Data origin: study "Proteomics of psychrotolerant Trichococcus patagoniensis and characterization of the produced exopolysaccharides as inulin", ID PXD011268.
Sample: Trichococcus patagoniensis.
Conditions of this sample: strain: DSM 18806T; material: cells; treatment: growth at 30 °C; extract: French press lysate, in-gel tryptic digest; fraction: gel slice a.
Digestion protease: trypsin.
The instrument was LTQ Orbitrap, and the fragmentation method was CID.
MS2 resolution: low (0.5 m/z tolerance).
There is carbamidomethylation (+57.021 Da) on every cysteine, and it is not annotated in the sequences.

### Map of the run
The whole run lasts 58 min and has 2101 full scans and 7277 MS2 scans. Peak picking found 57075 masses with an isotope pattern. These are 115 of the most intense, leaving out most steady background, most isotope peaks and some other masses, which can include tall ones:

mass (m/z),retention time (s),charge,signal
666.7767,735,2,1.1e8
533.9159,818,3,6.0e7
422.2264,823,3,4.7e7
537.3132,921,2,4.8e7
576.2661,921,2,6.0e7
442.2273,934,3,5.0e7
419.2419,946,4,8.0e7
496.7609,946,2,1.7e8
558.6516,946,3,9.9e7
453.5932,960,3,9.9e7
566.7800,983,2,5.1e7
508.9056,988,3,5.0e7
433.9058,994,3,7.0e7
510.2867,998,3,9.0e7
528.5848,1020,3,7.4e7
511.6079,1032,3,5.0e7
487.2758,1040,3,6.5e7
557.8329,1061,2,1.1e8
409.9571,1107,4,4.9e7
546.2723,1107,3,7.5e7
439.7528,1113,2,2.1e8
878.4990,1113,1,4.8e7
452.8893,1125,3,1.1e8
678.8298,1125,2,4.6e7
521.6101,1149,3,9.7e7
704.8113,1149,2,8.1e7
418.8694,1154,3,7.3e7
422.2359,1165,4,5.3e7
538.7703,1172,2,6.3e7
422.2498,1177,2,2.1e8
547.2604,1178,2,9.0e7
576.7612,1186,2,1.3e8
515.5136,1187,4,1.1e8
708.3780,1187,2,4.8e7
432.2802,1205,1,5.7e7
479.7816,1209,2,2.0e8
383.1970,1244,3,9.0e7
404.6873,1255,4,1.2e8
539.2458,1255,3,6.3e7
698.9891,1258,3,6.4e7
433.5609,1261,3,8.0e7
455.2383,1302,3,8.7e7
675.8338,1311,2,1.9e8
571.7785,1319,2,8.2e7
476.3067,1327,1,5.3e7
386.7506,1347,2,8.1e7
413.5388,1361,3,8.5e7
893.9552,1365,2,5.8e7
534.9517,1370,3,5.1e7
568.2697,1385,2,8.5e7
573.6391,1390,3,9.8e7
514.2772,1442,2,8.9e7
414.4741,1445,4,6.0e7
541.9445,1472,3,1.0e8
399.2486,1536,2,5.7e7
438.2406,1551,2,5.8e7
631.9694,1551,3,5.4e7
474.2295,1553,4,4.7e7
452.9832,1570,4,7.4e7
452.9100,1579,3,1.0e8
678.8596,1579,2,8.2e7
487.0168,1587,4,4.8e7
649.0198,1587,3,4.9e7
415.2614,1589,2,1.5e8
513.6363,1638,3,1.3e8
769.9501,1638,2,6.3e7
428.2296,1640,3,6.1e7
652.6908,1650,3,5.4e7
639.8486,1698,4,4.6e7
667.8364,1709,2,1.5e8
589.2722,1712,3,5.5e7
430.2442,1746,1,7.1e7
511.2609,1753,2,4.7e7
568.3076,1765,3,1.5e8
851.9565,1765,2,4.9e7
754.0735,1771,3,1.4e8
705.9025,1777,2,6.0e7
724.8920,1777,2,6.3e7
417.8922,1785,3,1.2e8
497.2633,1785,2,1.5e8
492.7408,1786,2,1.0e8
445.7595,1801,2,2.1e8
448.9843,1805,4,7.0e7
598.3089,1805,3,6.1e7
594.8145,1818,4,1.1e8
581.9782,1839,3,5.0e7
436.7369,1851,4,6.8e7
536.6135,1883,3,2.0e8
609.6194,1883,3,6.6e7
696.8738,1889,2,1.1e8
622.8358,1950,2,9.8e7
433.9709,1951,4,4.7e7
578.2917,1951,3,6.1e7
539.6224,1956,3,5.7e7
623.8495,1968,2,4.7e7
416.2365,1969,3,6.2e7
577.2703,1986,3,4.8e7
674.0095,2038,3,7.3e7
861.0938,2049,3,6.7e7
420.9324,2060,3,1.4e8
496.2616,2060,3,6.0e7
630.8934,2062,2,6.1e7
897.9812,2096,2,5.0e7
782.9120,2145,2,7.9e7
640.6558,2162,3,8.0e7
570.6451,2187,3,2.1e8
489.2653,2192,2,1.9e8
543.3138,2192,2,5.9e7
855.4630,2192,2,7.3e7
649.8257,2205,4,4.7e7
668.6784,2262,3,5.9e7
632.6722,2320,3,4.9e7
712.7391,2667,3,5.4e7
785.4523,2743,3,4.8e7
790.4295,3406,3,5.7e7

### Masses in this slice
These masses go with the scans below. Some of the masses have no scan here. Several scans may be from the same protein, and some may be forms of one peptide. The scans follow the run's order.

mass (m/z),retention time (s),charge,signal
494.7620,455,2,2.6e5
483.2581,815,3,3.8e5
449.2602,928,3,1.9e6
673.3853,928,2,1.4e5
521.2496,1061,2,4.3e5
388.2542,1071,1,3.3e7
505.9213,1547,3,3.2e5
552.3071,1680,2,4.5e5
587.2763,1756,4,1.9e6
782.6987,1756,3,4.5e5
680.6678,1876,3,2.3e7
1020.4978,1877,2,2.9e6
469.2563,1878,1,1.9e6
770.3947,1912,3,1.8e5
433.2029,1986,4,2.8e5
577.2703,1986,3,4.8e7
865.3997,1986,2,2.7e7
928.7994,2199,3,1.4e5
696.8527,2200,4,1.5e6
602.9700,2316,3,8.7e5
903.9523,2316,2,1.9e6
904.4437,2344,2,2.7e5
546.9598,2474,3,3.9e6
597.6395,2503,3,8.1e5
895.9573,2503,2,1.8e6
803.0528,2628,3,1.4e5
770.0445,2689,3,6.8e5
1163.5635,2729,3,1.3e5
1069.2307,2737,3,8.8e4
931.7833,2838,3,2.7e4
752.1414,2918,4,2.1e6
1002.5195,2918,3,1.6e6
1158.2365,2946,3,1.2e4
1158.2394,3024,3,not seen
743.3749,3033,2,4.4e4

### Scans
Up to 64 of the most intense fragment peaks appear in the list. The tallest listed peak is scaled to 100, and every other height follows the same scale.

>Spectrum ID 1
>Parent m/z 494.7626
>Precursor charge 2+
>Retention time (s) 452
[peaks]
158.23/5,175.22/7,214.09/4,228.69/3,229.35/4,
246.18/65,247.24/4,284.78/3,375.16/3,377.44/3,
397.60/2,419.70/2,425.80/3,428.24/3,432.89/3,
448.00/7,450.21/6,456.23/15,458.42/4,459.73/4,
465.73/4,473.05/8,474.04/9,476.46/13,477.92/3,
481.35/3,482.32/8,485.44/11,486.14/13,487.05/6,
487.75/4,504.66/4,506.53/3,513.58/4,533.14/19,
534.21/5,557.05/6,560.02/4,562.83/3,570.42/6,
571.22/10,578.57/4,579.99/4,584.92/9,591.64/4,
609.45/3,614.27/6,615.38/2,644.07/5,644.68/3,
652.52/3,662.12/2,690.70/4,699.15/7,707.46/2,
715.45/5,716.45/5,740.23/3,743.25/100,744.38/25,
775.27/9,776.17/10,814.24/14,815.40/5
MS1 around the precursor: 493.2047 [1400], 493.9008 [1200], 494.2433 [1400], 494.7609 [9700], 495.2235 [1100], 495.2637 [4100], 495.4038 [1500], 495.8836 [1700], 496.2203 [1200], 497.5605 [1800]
Best match: GRIEGTEAR - near certain, 99%
Interpreted peaks:
y1 175.22
b2 214.09
y2 246.18
y3 375.16
b4 456.23
y4 476.46
y5 533.14
y5 iso1 534.21
b6 614.27
b6 iso1 615.38
b7 743.25
b7 iso1 744.38
y7 775.27
b8 814.24
b8 iso1 815.40

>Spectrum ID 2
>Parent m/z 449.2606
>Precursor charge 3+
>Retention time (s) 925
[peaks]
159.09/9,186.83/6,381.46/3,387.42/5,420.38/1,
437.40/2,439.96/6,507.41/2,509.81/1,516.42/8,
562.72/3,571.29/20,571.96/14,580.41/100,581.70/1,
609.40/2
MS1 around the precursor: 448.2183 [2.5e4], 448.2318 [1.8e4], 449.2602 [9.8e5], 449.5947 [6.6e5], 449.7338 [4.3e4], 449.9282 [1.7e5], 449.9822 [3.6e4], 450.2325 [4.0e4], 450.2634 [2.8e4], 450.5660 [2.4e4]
Best match: SVQEEIIKKSGK - very likely, 90%
Interpreted peaks:
a2 159.09
y9-H2O(2+) 507.41
y9(2+) 516.42
b10-H2O(2+) 562.72
y10-H2O(2+) 571.29
b10(2+) 571.96
y10(2+) 580.41

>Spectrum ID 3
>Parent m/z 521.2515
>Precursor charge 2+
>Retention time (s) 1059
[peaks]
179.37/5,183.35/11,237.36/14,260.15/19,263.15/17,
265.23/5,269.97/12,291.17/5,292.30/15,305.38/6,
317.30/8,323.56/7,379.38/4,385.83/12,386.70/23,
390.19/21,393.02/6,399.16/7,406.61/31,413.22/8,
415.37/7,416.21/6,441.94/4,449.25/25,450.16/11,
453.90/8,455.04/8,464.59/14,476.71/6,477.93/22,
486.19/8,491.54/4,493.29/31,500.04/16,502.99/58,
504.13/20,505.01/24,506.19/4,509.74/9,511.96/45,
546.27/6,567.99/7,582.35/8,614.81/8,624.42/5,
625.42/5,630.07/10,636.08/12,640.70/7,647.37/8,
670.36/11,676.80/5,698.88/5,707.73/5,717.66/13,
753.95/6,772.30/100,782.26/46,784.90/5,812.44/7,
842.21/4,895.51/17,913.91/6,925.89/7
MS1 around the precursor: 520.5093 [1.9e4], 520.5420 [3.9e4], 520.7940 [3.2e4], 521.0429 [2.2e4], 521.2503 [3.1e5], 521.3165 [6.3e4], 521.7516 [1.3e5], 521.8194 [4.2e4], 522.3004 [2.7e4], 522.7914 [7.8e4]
Best match: MHHTSMGIK - very likely, 85%
Interpreted peaks:
y2 260.15
y3 317.30
parent-H2O(2+) 511.96
y6 636.08
b7 782.26
b8 895.51

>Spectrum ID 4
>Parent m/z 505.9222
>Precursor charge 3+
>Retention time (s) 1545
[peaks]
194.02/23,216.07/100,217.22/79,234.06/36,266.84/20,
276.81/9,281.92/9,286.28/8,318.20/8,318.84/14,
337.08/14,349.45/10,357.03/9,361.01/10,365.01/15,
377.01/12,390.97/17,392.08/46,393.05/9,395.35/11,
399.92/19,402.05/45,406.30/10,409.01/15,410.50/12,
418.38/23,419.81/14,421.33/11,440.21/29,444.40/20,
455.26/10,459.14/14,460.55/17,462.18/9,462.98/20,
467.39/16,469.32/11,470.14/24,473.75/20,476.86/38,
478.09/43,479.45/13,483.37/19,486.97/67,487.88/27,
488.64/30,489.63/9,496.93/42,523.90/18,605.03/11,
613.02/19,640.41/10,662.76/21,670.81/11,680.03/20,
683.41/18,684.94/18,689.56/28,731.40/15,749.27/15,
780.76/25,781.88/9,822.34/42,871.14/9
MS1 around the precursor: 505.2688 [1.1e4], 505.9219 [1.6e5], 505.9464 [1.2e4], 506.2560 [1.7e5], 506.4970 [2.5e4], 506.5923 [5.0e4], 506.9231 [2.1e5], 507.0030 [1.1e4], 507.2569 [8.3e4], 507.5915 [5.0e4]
Best match: not identified

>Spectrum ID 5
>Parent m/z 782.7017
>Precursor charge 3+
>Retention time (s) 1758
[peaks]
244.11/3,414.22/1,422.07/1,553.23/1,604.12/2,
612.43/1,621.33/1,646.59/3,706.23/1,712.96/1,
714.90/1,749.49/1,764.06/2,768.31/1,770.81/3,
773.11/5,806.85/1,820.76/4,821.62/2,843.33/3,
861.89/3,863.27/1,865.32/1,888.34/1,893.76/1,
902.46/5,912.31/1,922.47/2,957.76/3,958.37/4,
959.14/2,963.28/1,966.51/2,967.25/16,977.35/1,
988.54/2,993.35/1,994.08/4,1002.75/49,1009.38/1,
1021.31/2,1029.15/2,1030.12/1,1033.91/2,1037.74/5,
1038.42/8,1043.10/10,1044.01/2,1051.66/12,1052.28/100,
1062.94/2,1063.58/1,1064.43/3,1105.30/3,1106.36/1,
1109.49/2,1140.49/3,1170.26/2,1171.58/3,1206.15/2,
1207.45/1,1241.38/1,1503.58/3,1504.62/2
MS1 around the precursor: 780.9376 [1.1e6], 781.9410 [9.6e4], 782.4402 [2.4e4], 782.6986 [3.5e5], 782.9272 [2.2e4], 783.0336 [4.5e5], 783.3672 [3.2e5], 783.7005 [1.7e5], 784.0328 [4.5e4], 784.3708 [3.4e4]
Best match: SSTQGRGTFSMTFDHYEAVPK - near certain, 99%
Interpreted peaks:
y2 244.11
b15(2+) 820.76
y7 843.33
b16(2+) 902.46
b17-H2O(2+) 957.76
y8 958.37
b17(2+) 967.25
b18(2+) 1002.75
b10 1009.38
b19-H2O(2+) 1043.10
b19(2+) 1052.28
b11 1140.49
b14 1503.58
b14 iso1 1504.62

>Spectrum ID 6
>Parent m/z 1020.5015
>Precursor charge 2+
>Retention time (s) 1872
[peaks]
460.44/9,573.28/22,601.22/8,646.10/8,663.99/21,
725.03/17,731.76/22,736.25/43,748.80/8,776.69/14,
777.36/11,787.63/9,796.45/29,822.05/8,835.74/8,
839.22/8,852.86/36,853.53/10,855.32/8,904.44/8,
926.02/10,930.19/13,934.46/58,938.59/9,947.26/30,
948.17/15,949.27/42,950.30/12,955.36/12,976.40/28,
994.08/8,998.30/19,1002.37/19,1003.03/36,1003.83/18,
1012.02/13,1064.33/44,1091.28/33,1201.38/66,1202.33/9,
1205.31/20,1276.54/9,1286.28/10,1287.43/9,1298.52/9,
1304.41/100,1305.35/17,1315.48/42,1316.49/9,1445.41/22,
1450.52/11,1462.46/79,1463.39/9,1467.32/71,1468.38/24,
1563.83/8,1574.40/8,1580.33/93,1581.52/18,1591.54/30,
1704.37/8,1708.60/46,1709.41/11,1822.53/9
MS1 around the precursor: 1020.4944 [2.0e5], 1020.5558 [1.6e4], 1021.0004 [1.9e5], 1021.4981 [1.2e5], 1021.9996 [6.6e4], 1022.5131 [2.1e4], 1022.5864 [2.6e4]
Best match: TAYIEFNHDNVYLQNAK - near certain, 99%
Interpreted peaks:
y5 573.28
y10(2+) 601.22
b6 725.03
y12(2+) 731.76
y6 736.25
y13(2+) 796.45
b7-NH3 822.05
b7 839.22
y14(2+) 852.86
y15(2+) 934.46
b16(2+) 947.26
y8 949.27
y8 iso1 950.30
b8 976.40
y9 1064.33
b9 1091.28
y10 1201.38
y10 iso1 1202.33
b10 1205.31
b11 1304.41
b11 iso1 1305.35
y11 1315.48
y11 iso1 1316.49
b12-NH3 1450.52
y12 1462.46
y12 iso1 1463.39
b12 1467.32
b12 iso1 1468.38
y13 1591.54
b14 1708.60
b14 iso1 1709.41
b15 1822.53

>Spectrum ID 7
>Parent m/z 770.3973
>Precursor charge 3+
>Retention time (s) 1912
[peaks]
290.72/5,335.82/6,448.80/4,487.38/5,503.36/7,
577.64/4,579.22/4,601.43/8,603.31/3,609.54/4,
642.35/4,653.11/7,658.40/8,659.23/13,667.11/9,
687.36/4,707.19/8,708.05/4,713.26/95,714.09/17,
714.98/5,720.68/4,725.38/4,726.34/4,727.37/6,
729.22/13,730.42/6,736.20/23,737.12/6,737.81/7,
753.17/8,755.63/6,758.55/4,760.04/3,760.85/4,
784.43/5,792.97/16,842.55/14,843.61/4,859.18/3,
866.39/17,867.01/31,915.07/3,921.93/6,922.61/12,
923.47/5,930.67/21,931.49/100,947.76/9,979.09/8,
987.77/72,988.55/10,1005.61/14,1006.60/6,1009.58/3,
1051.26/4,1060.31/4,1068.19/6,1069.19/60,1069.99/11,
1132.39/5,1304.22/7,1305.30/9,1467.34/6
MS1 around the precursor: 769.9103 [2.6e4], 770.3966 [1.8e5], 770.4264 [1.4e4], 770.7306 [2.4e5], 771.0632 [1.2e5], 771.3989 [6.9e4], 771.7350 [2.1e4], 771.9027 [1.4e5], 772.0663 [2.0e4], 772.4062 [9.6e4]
Against scan 6, the neutral mass is about 269.18 Da heavier. Recurring here: scan 6's b6 and b16(2+). Moved by the same mass, divided by the ion's charge: that scan's y5 to 842.55 (y7 here), y6 to 1005.61 (y8 here), y10(2+) to 736.20 (y12(2+) here), y12(2+) to 866.39 (y14(2+) here), y14(2+) to 987.77 (y16(2+) here).
Best match: TAYIEFNHDNVYLQNAKLR - near certain, 99%
Interpreted peaks:
y4 487.38
y8(2+) 503.36
y5 601.43
b10(2+) 603.31
y11-H2O(2+) 658.40
y11(2+) 667.11
y17(3+) 713.26
b6 725.38
y6 729.22
y12(2+) 736.20
y13(2+) 792.97
y7 842.55
y7 iso1 843.61
y14(2+) 866.39
b16(2+) 947.76
y16(2+) 987.77
y8 1005.61
y8 iso1 1006.60
b18(2+) 1068.19
y17(2+) 1069.19

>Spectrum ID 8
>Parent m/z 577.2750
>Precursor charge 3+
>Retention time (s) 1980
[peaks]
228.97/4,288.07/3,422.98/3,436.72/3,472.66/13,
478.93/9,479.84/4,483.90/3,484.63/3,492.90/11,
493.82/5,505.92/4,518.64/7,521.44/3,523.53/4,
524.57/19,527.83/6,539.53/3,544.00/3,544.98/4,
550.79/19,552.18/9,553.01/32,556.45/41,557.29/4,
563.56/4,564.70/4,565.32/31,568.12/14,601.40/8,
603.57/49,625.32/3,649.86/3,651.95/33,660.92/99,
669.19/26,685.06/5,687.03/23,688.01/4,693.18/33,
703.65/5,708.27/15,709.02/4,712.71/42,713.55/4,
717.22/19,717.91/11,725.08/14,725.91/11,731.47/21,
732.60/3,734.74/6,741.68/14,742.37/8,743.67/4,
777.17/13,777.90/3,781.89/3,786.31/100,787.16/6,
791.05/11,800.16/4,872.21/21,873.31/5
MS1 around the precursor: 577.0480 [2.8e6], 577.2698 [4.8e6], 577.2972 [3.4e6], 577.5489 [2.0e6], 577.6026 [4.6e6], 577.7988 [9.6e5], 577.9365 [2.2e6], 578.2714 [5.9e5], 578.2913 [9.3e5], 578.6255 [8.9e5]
Best match: GTFSMTFDHYEAVPK - very likely, 90%
Interpreted peaks:
y9(2+) 553.01
y10(2+) 603.57
b6 625.32
y11(2+) 669.19
y12(2+) 712.71
y13(2+) 786.31

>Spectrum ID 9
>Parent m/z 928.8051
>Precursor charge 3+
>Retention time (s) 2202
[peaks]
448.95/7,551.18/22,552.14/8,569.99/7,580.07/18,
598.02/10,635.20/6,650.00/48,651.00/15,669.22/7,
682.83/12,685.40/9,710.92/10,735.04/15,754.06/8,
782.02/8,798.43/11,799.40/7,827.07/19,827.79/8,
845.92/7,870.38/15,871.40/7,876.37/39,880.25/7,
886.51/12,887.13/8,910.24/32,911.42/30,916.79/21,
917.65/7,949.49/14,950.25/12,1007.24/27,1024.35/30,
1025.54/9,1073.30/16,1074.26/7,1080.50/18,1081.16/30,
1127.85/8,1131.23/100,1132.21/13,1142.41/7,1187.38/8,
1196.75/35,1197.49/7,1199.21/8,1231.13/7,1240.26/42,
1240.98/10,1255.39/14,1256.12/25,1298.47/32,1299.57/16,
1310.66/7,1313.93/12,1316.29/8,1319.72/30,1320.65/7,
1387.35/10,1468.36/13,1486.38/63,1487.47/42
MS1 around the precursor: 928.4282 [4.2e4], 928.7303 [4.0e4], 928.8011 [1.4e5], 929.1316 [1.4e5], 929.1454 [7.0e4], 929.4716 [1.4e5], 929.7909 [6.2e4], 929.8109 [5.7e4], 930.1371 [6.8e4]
Against scan 8, the neutral mass is about 1054.59 Da heavier. Shifted by that mass, divided by the ion's charge: that scan's y9(2+) to 1080.50 (y18(2+) here), y10(2+) to 1131.23 (y19(2+) here), y11(2+) to 1196.75 (y20(2+) here), y12(2+) to 1240.26 (y21(2+) here), y13(2+) to 1313.93 (y22(2+) here).
Best match: GTFSMTFDHYEAVPKSVQEEIIKK - near certain, 99%
Interpreted peaks:
y11(2+) 650.00
b7-H2O 754.06
y21(3+) 827.07
y22(3+) 876.37
b8 or y7 887.13
y16(2+) or b17(2+) 949.49
b9 1024.35
b9 iso1 1025.54
y9 1073.30
y9 iso1 1074.26
y18(2+) 1080.50
y19(2+) 1131.23
b20(2+) 1142.41
y20(2+) 1196.75
b21(2+) 1199.21
y21-H2O(2+) 1231.13
y21(2+) 1240.26
b22(2+) 1255.39
y11 1298.47
y11 iso1 1299.57
b23-H2O(2+) 1310.66
y22(2+) 1313.93
b11 1316.29
b23(2+) 1319.72
b12 1387.35
b13 1486.38
b13 iso1 1487.47

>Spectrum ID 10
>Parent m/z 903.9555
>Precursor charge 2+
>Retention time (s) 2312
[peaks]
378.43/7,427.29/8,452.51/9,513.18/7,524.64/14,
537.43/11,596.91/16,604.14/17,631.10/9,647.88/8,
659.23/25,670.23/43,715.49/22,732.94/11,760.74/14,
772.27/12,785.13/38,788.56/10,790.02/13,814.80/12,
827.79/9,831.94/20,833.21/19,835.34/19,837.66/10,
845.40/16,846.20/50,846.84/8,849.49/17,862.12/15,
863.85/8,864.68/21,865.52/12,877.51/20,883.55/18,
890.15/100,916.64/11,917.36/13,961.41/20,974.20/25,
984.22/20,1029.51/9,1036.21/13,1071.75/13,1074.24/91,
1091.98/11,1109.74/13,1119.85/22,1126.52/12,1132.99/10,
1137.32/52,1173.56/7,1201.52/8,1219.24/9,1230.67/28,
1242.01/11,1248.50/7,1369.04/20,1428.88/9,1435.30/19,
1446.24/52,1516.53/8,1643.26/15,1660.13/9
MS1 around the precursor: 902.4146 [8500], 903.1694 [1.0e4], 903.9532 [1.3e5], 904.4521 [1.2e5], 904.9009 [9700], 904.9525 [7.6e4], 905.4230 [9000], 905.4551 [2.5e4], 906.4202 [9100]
Best match: DAM[+15.9949]ENGVLAGYPLVDVK - near certain, 99%
Interpreted peaks:
y6 670.23
b7 732.94
y7 833.21
b8 846.20
y8 890.15
b9 917.36
y9 961.41
b10 974.20
y10 1074.24
b11 1137.32
y11 1173.56
y12 1230.67
b14 1446.24

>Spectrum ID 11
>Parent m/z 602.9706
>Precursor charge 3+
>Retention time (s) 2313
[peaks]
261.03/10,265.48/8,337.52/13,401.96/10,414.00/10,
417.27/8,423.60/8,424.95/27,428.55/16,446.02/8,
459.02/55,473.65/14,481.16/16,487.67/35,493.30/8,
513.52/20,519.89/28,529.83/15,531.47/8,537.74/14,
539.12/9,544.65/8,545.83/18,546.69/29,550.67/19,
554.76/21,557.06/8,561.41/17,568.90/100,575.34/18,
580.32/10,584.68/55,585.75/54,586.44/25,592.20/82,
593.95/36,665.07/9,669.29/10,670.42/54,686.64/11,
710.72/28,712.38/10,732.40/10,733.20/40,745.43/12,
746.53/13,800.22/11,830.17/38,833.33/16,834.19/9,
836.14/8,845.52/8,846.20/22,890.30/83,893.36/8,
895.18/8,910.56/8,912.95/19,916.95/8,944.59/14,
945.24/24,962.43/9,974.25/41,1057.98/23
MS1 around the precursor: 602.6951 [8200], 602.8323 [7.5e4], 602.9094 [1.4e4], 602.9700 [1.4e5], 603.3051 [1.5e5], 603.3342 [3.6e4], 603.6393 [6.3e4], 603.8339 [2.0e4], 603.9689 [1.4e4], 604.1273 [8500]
The same neutral mass as scan 10, at another charge and at about the same time. Recurring here: scan 10's b7, b10, y6, y7 and y8.
Best match: DAM[+15.9949]ENGVLAGYPLVDVK - very likely, 90%
Interpreted peaks:
y7(2+) 417.27
b8(2+) 423.60
b9(2+) 459.02
y9(2+) 481.16
b10(2+) 487.67
y10(2+) 537.74
b11(2+) 568.90
y6 670.42
b7 733.20
y7 833.33
y7 iso1 834.19
b8 or y16(2+) 846.20
y8 890.30
b10 974.25

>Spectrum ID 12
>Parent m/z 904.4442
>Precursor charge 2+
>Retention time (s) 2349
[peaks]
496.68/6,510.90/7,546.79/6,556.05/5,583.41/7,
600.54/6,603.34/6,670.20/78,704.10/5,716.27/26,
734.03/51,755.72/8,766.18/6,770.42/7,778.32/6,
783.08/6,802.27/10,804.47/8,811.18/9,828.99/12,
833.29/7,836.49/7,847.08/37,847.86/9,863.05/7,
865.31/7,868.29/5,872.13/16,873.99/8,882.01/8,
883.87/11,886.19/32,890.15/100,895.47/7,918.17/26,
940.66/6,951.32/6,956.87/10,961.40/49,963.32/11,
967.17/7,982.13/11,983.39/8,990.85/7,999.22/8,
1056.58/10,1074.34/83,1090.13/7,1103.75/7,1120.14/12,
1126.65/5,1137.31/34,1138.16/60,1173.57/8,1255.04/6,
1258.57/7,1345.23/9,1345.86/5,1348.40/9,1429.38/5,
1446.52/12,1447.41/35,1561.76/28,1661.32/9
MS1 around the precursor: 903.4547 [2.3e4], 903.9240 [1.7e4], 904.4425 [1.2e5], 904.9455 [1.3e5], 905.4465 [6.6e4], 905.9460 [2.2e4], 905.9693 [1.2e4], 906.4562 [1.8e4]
Relative to scan 10, this peptide measures about 0.98 Da heavier. The peaks in common include scan 10's y6, y7, y8, y9, y10 and y11.
Best match: DAM[+15.9949]EN[+0.9840]GVLAGYPLVDVK - very likely, 95%
Interpreted peaks:
y5-NH3 556.05
y6 670.20
b7 734.03
y15-H2O(2+) 802.27
y15(2+) 811.18
y7 833.29
b8 847.08
y8 890.15
b9 918.17
y9 961.40
y10 1074.34
b11-H2O 1120.14
b11 1138.16
y11 1173.57
b13 1348.40
b14-H2O 1429.38
b14 1447.41

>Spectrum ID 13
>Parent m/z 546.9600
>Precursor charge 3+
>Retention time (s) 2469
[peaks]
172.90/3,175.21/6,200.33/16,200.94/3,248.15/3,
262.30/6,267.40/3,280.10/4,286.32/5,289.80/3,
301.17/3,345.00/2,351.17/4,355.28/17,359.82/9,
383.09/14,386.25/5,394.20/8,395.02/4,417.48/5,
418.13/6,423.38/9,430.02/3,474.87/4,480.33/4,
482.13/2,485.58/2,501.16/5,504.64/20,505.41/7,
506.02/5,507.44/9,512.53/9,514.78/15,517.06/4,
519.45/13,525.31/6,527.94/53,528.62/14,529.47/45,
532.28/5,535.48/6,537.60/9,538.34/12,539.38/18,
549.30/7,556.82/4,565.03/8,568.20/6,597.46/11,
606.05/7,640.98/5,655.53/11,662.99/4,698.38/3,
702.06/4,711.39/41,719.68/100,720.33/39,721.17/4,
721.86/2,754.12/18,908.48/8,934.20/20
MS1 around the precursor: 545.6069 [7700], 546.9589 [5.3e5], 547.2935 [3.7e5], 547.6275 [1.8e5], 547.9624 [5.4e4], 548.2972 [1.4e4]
Best match: unidentified

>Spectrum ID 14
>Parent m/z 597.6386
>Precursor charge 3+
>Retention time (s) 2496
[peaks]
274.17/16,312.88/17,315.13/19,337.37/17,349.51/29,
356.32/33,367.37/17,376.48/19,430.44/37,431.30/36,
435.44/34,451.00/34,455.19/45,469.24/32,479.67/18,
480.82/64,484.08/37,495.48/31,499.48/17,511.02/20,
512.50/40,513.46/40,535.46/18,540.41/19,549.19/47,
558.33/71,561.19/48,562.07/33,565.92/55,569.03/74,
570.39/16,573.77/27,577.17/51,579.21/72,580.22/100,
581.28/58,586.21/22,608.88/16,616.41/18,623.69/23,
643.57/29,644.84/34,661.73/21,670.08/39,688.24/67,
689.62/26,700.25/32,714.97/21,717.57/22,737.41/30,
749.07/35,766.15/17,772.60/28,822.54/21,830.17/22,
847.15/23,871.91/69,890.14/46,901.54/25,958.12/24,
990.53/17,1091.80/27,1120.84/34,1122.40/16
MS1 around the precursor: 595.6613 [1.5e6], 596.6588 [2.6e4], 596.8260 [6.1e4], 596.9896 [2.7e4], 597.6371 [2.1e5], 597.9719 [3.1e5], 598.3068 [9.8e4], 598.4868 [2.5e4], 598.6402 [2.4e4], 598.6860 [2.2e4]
Against scan 11, this peptide measures about 16.00 Da lighter. Shared peaks include scan 11's y6 and y8. Shifted by that mass, divided by the ion's charge: that scan's b9(2+) to 451.00, b10 to 958.12, b10(2+) to 479.67, b11(2+) to 561.19.
Best match: DAMENGVLAGYPLVDVK - near certain, 98%
Interpreted peaks:
b9(2+) 451.00
b10(2+) 479.67
b11(2+) 561.19
y6 670.08
y14(2+) 737.41
b16(2+) 822.54
b8 830.17
y8 890.14
b10 958.12

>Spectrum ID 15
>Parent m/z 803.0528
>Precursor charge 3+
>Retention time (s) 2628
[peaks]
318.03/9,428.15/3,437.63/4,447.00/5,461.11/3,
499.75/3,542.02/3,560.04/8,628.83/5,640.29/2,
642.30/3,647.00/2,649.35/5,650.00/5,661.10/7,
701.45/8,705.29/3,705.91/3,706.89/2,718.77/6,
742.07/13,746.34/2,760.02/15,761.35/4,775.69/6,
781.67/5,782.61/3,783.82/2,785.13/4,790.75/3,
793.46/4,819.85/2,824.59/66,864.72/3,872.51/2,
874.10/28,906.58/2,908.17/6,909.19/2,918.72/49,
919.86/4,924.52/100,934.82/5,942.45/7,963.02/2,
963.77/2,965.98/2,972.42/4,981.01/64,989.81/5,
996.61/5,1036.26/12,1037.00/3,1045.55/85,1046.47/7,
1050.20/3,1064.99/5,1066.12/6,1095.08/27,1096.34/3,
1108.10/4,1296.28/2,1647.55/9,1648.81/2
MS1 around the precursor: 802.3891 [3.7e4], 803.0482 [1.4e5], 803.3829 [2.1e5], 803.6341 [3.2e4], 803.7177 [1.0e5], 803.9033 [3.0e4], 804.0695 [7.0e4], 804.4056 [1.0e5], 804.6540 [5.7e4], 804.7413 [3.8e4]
Best match: M[+15.9949]AVEITVPDDYLGDVMGHVSSR - very likely, 90%
Interpreted peaks:
b3 318.03
b4 447.00
b5-H2O 542.02
b5 560.04
y6 642.30
b6 661.10
b13-H2O(2+) 701.45
b7-H2O 742.07
b7 or b14-NH3(2+) 760.02
y14(2+) 775.69
y15(2+) 824.59
y16-H2O(2+) 864.72
y16(2+) or b16-H2O(2+) 874.10
y17(2+) 924.52
y18(2+) 981.01
y19-H2O(2+) 1036.26
y19(2+) 1045.55
y20(2+) 1095.08
y15 1647.55

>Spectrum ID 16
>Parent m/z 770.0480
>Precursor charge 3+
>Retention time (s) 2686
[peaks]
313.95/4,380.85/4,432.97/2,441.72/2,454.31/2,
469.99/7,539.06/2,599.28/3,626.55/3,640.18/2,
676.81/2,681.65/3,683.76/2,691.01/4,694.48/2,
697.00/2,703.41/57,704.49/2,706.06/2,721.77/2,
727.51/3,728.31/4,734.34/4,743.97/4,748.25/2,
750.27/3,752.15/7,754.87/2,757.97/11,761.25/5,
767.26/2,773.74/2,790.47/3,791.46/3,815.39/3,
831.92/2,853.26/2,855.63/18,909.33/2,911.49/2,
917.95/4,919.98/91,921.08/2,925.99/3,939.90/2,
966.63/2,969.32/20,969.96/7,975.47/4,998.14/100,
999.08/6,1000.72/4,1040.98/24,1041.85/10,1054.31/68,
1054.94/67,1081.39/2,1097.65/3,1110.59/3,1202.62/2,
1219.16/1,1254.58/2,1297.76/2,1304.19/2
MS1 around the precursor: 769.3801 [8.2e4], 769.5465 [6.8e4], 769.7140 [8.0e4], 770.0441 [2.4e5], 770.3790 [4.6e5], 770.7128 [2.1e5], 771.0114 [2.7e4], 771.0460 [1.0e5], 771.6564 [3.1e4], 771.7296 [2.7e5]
Best match: AELGVEEITFSLVGDDDEKNK - near certain, 99%
Interpreted peaks:
b3 313.95
b5 469.99
b6 599.28
y12(2+) 683.76
y19(3+) 703.41
b7 728.31
y13(2+) 734.34
y15(2+) 855.63
y16(2+) or y8 919.98
y17(2+) 969.32
y18(2+) 998.14
y19(2+) 1054.31
b20(2+) 1081.39

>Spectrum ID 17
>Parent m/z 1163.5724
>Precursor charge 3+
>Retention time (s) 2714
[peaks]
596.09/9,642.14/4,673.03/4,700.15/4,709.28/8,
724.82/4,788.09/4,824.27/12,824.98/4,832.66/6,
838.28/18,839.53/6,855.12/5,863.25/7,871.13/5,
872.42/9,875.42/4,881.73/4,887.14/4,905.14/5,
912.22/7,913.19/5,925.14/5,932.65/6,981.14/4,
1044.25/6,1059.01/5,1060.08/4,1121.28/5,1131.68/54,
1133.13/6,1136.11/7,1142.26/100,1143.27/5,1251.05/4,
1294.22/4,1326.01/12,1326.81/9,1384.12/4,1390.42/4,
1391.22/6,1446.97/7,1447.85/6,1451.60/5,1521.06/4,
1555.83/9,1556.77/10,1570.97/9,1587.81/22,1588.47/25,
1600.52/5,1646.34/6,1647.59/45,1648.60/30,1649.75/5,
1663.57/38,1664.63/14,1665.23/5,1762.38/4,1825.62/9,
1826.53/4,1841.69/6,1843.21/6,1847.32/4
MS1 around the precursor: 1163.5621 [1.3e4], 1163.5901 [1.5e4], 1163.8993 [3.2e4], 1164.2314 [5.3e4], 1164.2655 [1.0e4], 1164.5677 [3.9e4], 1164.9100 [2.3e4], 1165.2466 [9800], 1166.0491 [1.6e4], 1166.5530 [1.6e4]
Best match: KADPAILEPM[+15.9949]M[+15.9949]AVEITVPDDYLGDVMGHVSSR - toss-up, 40%; or KADPAILEPMM[+15.9949]AVEITVPDDYLGDVM[+15.9949]GHVSSR - long shot, 30%; or KADPAILEPM[+15.9949]MAVEITVPDDYLGDVM[+15.9949]GHVSSR - long shot, 20%
The site of the modification is ambiguous.
Interpreted peaks (best match):
b6 596.09
y6 642.14
b7 709.28
y15(2+) 824.27
b8 838.28
y8 872.42
y18(2+) 981.14
y10 1044.25
y24(2+) 1326.01
y25(2+) 1390.42
y26(2+) 1446.97
b28(2+) 1521.06
b29(2+) 1570.97
y29(2+) 1587.81
y15 1647.59
y15 iso1 1648.60
b17 1841.69

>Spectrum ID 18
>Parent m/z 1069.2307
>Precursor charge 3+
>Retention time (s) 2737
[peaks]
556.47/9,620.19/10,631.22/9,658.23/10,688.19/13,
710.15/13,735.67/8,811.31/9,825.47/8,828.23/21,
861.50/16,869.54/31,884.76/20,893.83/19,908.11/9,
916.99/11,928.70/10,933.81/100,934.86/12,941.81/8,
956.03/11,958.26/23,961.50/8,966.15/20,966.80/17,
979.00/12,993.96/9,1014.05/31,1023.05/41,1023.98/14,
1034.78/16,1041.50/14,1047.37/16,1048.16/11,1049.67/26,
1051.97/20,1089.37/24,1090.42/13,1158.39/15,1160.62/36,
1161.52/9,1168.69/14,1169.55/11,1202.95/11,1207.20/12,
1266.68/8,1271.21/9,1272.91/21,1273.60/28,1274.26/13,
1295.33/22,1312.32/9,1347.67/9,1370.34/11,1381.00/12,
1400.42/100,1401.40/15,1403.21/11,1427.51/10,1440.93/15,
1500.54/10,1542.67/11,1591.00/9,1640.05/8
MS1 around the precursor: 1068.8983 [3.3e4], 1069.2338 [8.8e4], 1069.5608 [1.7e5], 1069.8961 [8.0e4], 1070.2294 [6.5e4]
Best match: EYIPAVEAGLRDAM[+15.9949]ENGVLAGYPLVDVKAK at M+1 - likely, 80%; or EYIPAVEAGLRDAM[+15.9949]EN[+0.9840]GVLAGYPLVDVKAK - long shot, 5%
The extra dalton could be deamidation or an isotope peak.
Interpreted peaks (best match):
y18(3+) 631.22
y8 869.54
b17(2+) 916.99
y27(3+) 933.81
b18(2+) 966.80
b19-H2O(2+) 1014.05
b19(2+) 1023.05
b20-H2O(2+) 1049.67
y10 1089.37
y10 iso1 1090.42
y11 1160.62
y11 iso1 1161.52
b22(2+) 1168.69
y24(2+) 1266.68
y12 or b24(2+) 1273.60
b26(2+) 1381.00
y27(2+) 1400.42

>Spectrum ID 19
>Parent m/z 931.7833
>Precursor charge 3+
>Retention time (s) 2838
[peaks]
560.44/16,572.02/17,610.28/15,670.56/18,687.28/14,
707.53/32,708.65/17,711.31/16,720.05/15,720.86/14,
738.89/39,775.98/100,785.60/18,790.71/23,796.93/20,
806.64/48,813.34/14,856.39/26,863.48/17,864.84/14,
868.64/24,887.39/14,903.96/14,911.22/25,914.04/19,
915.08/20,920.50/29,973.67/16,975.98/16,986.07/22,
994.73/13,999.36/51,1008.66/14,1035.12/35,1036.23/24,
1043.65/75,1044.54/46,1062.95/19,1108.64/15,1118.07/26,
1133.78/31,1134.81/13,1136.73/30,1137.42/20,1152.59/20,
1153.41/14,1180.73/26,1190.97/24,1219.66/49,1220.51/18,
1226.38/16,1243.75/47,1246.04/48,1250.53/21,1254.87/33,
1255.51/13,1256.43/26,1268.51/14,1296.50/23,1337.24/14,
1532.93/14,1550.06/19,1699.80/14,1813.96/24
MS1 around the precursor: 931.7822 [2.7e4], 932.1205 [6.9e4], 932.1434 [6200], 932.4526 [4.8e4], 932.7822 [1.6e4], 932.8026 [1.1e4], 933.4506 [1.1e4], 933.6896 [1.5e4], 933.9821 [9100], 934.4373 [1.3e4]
Best match: LRDDAVWSNGEPVTANDFVFAWQR - near certain, 99%
Interpreted peaks:
y4 560.44
b6 670.56
y5 707.53
y5 iso1 708.65
y13(2+) 775.98
y6 or b15(2+) 806.64
b7 856.39
b16(2+) 863.48
b18(2+) 994.73
b19-H2O(2+) 1035.12
y18(2+) 1062.95
b20-H2O(2+) 1108.64
b11 1243.75
b22(2+) 1246.04

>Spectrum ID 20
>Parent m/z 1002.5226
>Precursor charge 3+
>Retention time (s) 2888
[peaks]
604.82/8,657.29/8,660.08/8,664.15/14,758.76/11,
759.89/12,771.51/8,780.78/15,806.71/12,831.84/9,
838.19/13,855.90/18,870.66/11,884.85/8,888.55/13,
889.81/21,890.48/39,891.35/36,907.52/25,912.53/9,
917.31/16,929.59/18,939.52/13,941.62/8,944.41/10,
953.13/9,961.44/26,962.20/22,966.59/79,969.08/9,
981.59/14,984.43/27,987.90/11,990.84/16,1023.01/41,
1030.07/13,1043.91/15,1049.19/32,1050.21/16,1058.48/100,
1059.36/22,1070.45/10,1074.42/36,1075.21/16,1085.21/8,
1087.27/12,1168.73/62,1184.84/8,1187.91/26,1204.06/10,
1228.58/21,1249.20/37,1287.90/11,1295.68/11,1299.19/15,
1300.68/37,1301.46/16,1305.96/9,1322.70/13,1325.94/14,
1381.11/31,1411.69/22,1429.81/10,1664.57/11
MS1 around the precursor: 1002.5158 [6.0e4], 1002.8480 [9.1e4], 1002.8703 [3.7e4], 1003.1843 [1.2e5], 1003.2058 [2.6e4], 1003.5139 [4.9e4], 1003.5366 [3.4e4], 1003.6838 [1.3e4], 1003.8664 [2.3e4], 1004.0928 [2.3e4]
Relative to scan 10, the neutral mass is about 1198.65 Da heavier. Recurring here: scan 10's y8, y9 and y10.
Best match: EYIPAVEAGLRDAM[+15.9949]ENGVLAGYPLVDVK - very likely, 90%
Interpreted peaks:
b15(2+) 831.84
b16(2+) 888.55
y8 890.48
b17(2+) 917.31
y9-NH3 944.41
y9 961.44
b18(2+) 966.59
b19(2+) 1023.01
b20(2+) 1058.48
y10 1074.42
b21(2+) 1087.27
b22(2+) 1168.73
y25(2+) 1300.68
b26(2+) 1381.11

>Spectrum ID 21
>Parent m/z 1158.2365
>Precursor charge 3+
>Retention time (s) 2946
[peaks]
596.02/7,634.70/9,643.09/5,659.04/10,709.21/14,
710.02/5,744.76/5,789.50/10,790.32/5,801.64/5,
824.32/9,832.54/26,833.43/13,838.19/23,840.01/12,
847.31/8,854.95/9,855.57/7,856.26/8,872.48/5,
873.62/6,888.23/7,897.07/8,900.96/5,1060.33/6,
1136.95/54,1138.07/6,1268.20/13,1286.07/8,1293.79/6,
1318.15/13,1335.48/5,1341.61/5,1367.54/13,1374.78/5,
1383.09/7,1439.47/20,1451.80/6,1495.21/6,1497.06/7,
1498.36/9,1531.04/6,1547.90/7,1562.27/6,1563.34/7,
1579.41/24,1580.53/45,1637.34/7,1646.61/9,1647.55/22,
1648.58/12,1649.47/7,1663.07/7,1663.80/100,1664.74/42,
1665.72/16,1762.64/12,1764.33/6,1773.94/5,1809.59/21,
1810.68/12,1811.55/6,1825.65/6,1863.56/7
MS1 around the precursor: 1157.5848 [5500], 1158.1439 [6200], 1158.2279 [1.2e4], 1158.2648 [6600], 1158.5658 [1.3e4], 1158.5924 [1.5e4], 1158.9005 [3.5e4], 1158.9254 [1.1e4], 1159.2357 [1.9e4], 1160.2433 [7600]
Best match: KADPAILEPMMAVEITVPDDYLGDVM[+15.9949]GHVSSR - near certain, 99%
Interpreted peaks:
b6 596.02
b12(2+) 634.70
b7 709.21
b7 iso1 710.02
y15(2+) 832.54
b8 838.19
b16(2+) 856.26
y8 888.23
y10 1060.33
y24(2+) 1318.15
b13 1367.54
y26(2+) 1439.47
y28(2+) 1531.04
y29(2+) 1579.41
y30(2+) 1637.34
y15-NH3 1646.61
y15 1663.80
y15 iso1 1664.74
y16 1762.64
b17 1809.59
b17 iso1 1810.68
y17 1863.56

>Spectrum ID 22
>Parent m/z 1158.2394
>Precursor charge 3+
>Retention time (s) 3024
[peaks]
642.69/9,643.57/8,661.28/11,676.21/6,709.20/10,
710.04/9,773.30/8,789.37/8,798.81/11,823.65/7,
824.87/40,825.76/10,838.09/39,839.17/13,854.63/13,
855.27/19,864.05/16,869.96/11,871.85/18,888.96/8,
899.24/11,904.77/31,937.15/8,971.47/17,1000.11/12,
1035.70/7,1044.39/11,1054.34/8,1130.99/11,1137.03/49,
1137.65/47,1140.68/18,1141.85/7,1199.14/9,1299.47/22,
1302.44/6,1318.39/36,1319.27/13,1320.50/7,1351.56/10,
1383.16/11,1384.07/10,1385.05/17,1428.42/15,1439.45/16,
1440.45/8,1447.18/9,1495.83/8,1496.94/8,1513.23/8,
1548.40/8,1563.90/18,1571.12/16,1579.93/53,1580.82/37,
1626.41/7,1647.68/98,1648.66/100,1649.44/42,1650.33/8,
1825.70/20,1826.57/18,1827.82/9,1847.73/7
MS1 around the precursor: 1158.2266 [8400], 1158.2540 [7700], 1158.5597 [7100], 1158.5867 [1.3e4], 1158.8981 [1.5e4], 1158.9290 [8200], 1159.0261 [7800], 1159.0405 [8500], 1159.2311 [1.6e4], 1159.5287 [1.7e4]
The same precursor as scan 21. A modification may sit on another residue here, which would move the fragments between the two sites. Shared peaks include scan 21's b7, b8, y24(2+) and y26(2+).
Best match: KADPAILEPMM[+15.9949]AVEITVPDDYLGDVMGHVSSR - toss-up, 60%; or KADPAILEPM[+15.9949]MAVEITVPDDYLGDVMGHVSSR - toss-up, 40%
The site of the modification is ambiguous.
Interpreted peaks (best match):
b12(2+) 642.69
b7 709.20
y7 773.30
b8 838.09
b8 iso1 839.17
b16(2+) 864.05
b17-H2O(2+) or b17-NH3(2+) 904.77
y10 1044.39
y21(2+) 1130.99
y12-H2O 1302.44
y24(2+) 1318.39
y26(2+) 1439.45
y27(2+) 1495.83
b28(2+) 1513.23
y29(2+) 1579.93
y15 1647.68
y15 iso1 1648.66
b17 1825.70
b17 iso1 1826.57
y17 1847.73

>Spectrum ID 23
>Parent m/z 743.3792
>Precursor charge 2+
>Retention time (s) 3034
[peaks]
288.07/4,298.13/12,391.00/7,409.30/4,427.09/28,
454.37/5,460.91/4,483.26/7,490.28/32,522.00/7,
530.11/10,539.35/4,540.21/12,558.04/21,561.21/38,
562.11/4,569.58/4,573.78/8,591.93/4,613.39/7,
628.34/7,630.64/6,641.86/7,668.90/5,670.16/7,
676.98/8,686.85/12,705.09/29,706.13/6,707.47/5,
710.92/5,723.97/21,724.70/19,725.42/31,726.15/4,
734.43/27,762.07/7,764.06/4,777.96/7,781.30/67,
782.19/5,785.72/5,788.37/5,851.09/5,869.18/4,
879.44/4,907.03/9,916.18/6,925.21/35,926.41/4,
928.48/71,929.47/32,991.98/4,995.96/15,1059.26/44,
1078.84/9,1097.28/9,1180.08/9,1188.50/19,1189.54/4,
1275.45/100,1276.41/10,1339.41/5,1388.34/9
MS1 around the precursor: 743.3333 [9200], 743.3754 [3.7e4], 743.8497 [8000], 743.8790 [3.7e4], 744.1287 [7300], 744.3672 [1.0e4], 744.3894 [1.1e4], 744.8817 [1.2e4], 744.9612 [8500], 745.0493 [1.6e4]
Best match: PLSEMFGYATTLR - near certain, 99%
Interpreted peaks:
y2 288.07
b3 298.13
b4 427.09
y4 490.28
a5 or y9(2+) 530.11
b5-H2O 540.21
b5 558.04
y5 561.21
y5 iso1 562.11
b6 705.09
y6 723.97
parent-H2O(2+) 734.43
b7 762.07
y7 781.30
y7 iso1 782.19
b8 925.21
y8 928.48
y8 iso1 929.47
y9 1059.26
b10 1097.28
y10 1188.50
y10 iso1 1189.54
y11 1275.45
y11 iso1 1276.41
y12 1388.34

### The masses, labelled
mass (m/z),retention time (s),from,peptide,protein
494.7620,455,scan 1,GRIEGTEAR,fusA
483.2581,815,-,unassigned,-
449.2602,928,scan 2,SVQEEIIKKSGK,fusA
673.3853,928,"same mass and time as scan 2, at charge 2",SVQEEIIKKSGK,fusA
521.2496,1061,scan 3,MHHTSMGIK,-
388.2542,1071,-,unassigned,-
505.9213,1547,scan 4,unassigned,-
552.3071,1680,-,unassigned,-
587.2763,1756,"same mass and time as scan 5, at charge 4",SSTQGRGTFSMTFDHYEAVPK,fusA
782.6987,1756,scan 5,SSTQGRGTFSMTFDHYEAVPK,fusA
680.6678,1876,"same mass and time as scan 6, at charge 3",TAYIEFNHDNVYLQNAK,Peptide/nickel transport system substrate-binding protein/oligopeptide transport system substrate-binding protein (A0A2T5IKX0)
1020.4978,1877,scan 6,TAYIEFNHDNVYLQNAK,Peptide/nickel transport system substrate-binding protein/oligopeptide transport system substrate-binding protein (A0A2T5IKX0)
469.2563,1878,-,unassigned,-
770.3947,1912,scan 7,TAYIEFNHDNVYLQNAKLR,Peptide/nickel transport system substrate-binding protein/oligopeptide transport system substrate-binding protein (A0A2T5IKX0)
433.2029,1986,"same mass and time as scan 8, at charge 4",GTFSMTFDHYEAVPK,fusA
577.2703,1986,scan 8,GTFSMTFDHYEAVPK,fusA
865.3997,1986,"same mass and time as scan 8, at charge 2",GTFSMTFDHYEAVPK,fusA
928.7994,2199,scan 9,GTFSMTFDHYEAVPKSVQEEIIKK,fusA
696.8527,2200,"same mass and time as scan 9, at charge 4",GTFSMTFDHYEAVPKSVQEEIIKK,fusA
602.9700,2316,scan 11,DAM[+15.9949]ENGVLAGYPLVDVK,fusA
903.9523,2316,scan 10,DAM[+15.9949]ENGVLAGYPLVDVK,fusA
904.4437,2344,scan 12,DAM[+15.9949]EN[+0.9840]GVLAGYPLVDVK,fusA
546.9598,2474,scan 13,unassigned,-
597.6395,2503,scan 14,DAMENGVLAGYPLVDVK,fusA
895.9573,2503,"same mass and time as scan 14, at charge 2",DAMENGVLAGYPLVDVK,fusA
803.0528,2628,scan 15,M[+15.9949]AVEITVPDDYLGDVMGHVSSR,fusA
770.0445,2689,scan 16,AELGVEEITFSLVGDDDEKNK,Peptide/nickel transport system substrate-binding protein/oligopeptide transport system substrate-binding protein (A0A2T5IKX0)
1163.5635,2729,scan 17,KADPAILEPM[+15.9949]M[+15.9949]AVEITVPDDYLGDVMGHVSSR (site uncertain),fusA
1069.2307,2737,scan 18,EYIPAVEAGLRDAM[+15.9949]ENGVLAGYPLVDVKAK at M+1 (uncertain),fusA
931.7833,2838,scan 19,LRDDAVWSNGEPVTANDFVFAWQR,Peptide/nickel transport system substrate-binding protein/oligopeptide transport system substrate-binding protein (A0A2T5IKX0)
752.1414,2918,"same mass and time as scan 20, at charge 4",EYIPAVEAGLRDAM[+15.9949]ENGVLAGYPLVDVK,fusA
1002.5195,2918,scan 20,EYIPAVEAGLRDAM[+15.9949]ENGVLAGYPLVDVK,fusA
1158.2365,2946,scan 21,KADPAILEPMMAVEITVPDDYLGDVM[+15.9949]GHVSSR,fusA
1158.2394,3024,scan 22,KADPAILEPMM[+15.9949]AVEITVPDDYLGDVMGHVSSR (site uncertain),fusA
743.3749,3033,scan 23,PLSEMFGYATTLR,fusA

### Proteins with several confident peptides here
- Scans 1, 2, 5, 8, 9, 10, 11, 12, 14, 15, 17, 18, 20, 21, 22 and 23: 11 peptides of Elongation factor G (fusA, A0A2T5IP98). These scans cover residues 536-565, 595-626, 628-636 and 647-692 of its 696 residues.
- Scans 6, 7, 16 and 19: 4 peptides of Peptide/nickel transport system substrate-binding protein/oligopeptide transport system substrate-binding protein (C8U37_10839, A0A2T5IKX0). These scans cover residues 106-129, 298-316 and 382-402 of its 549 residues.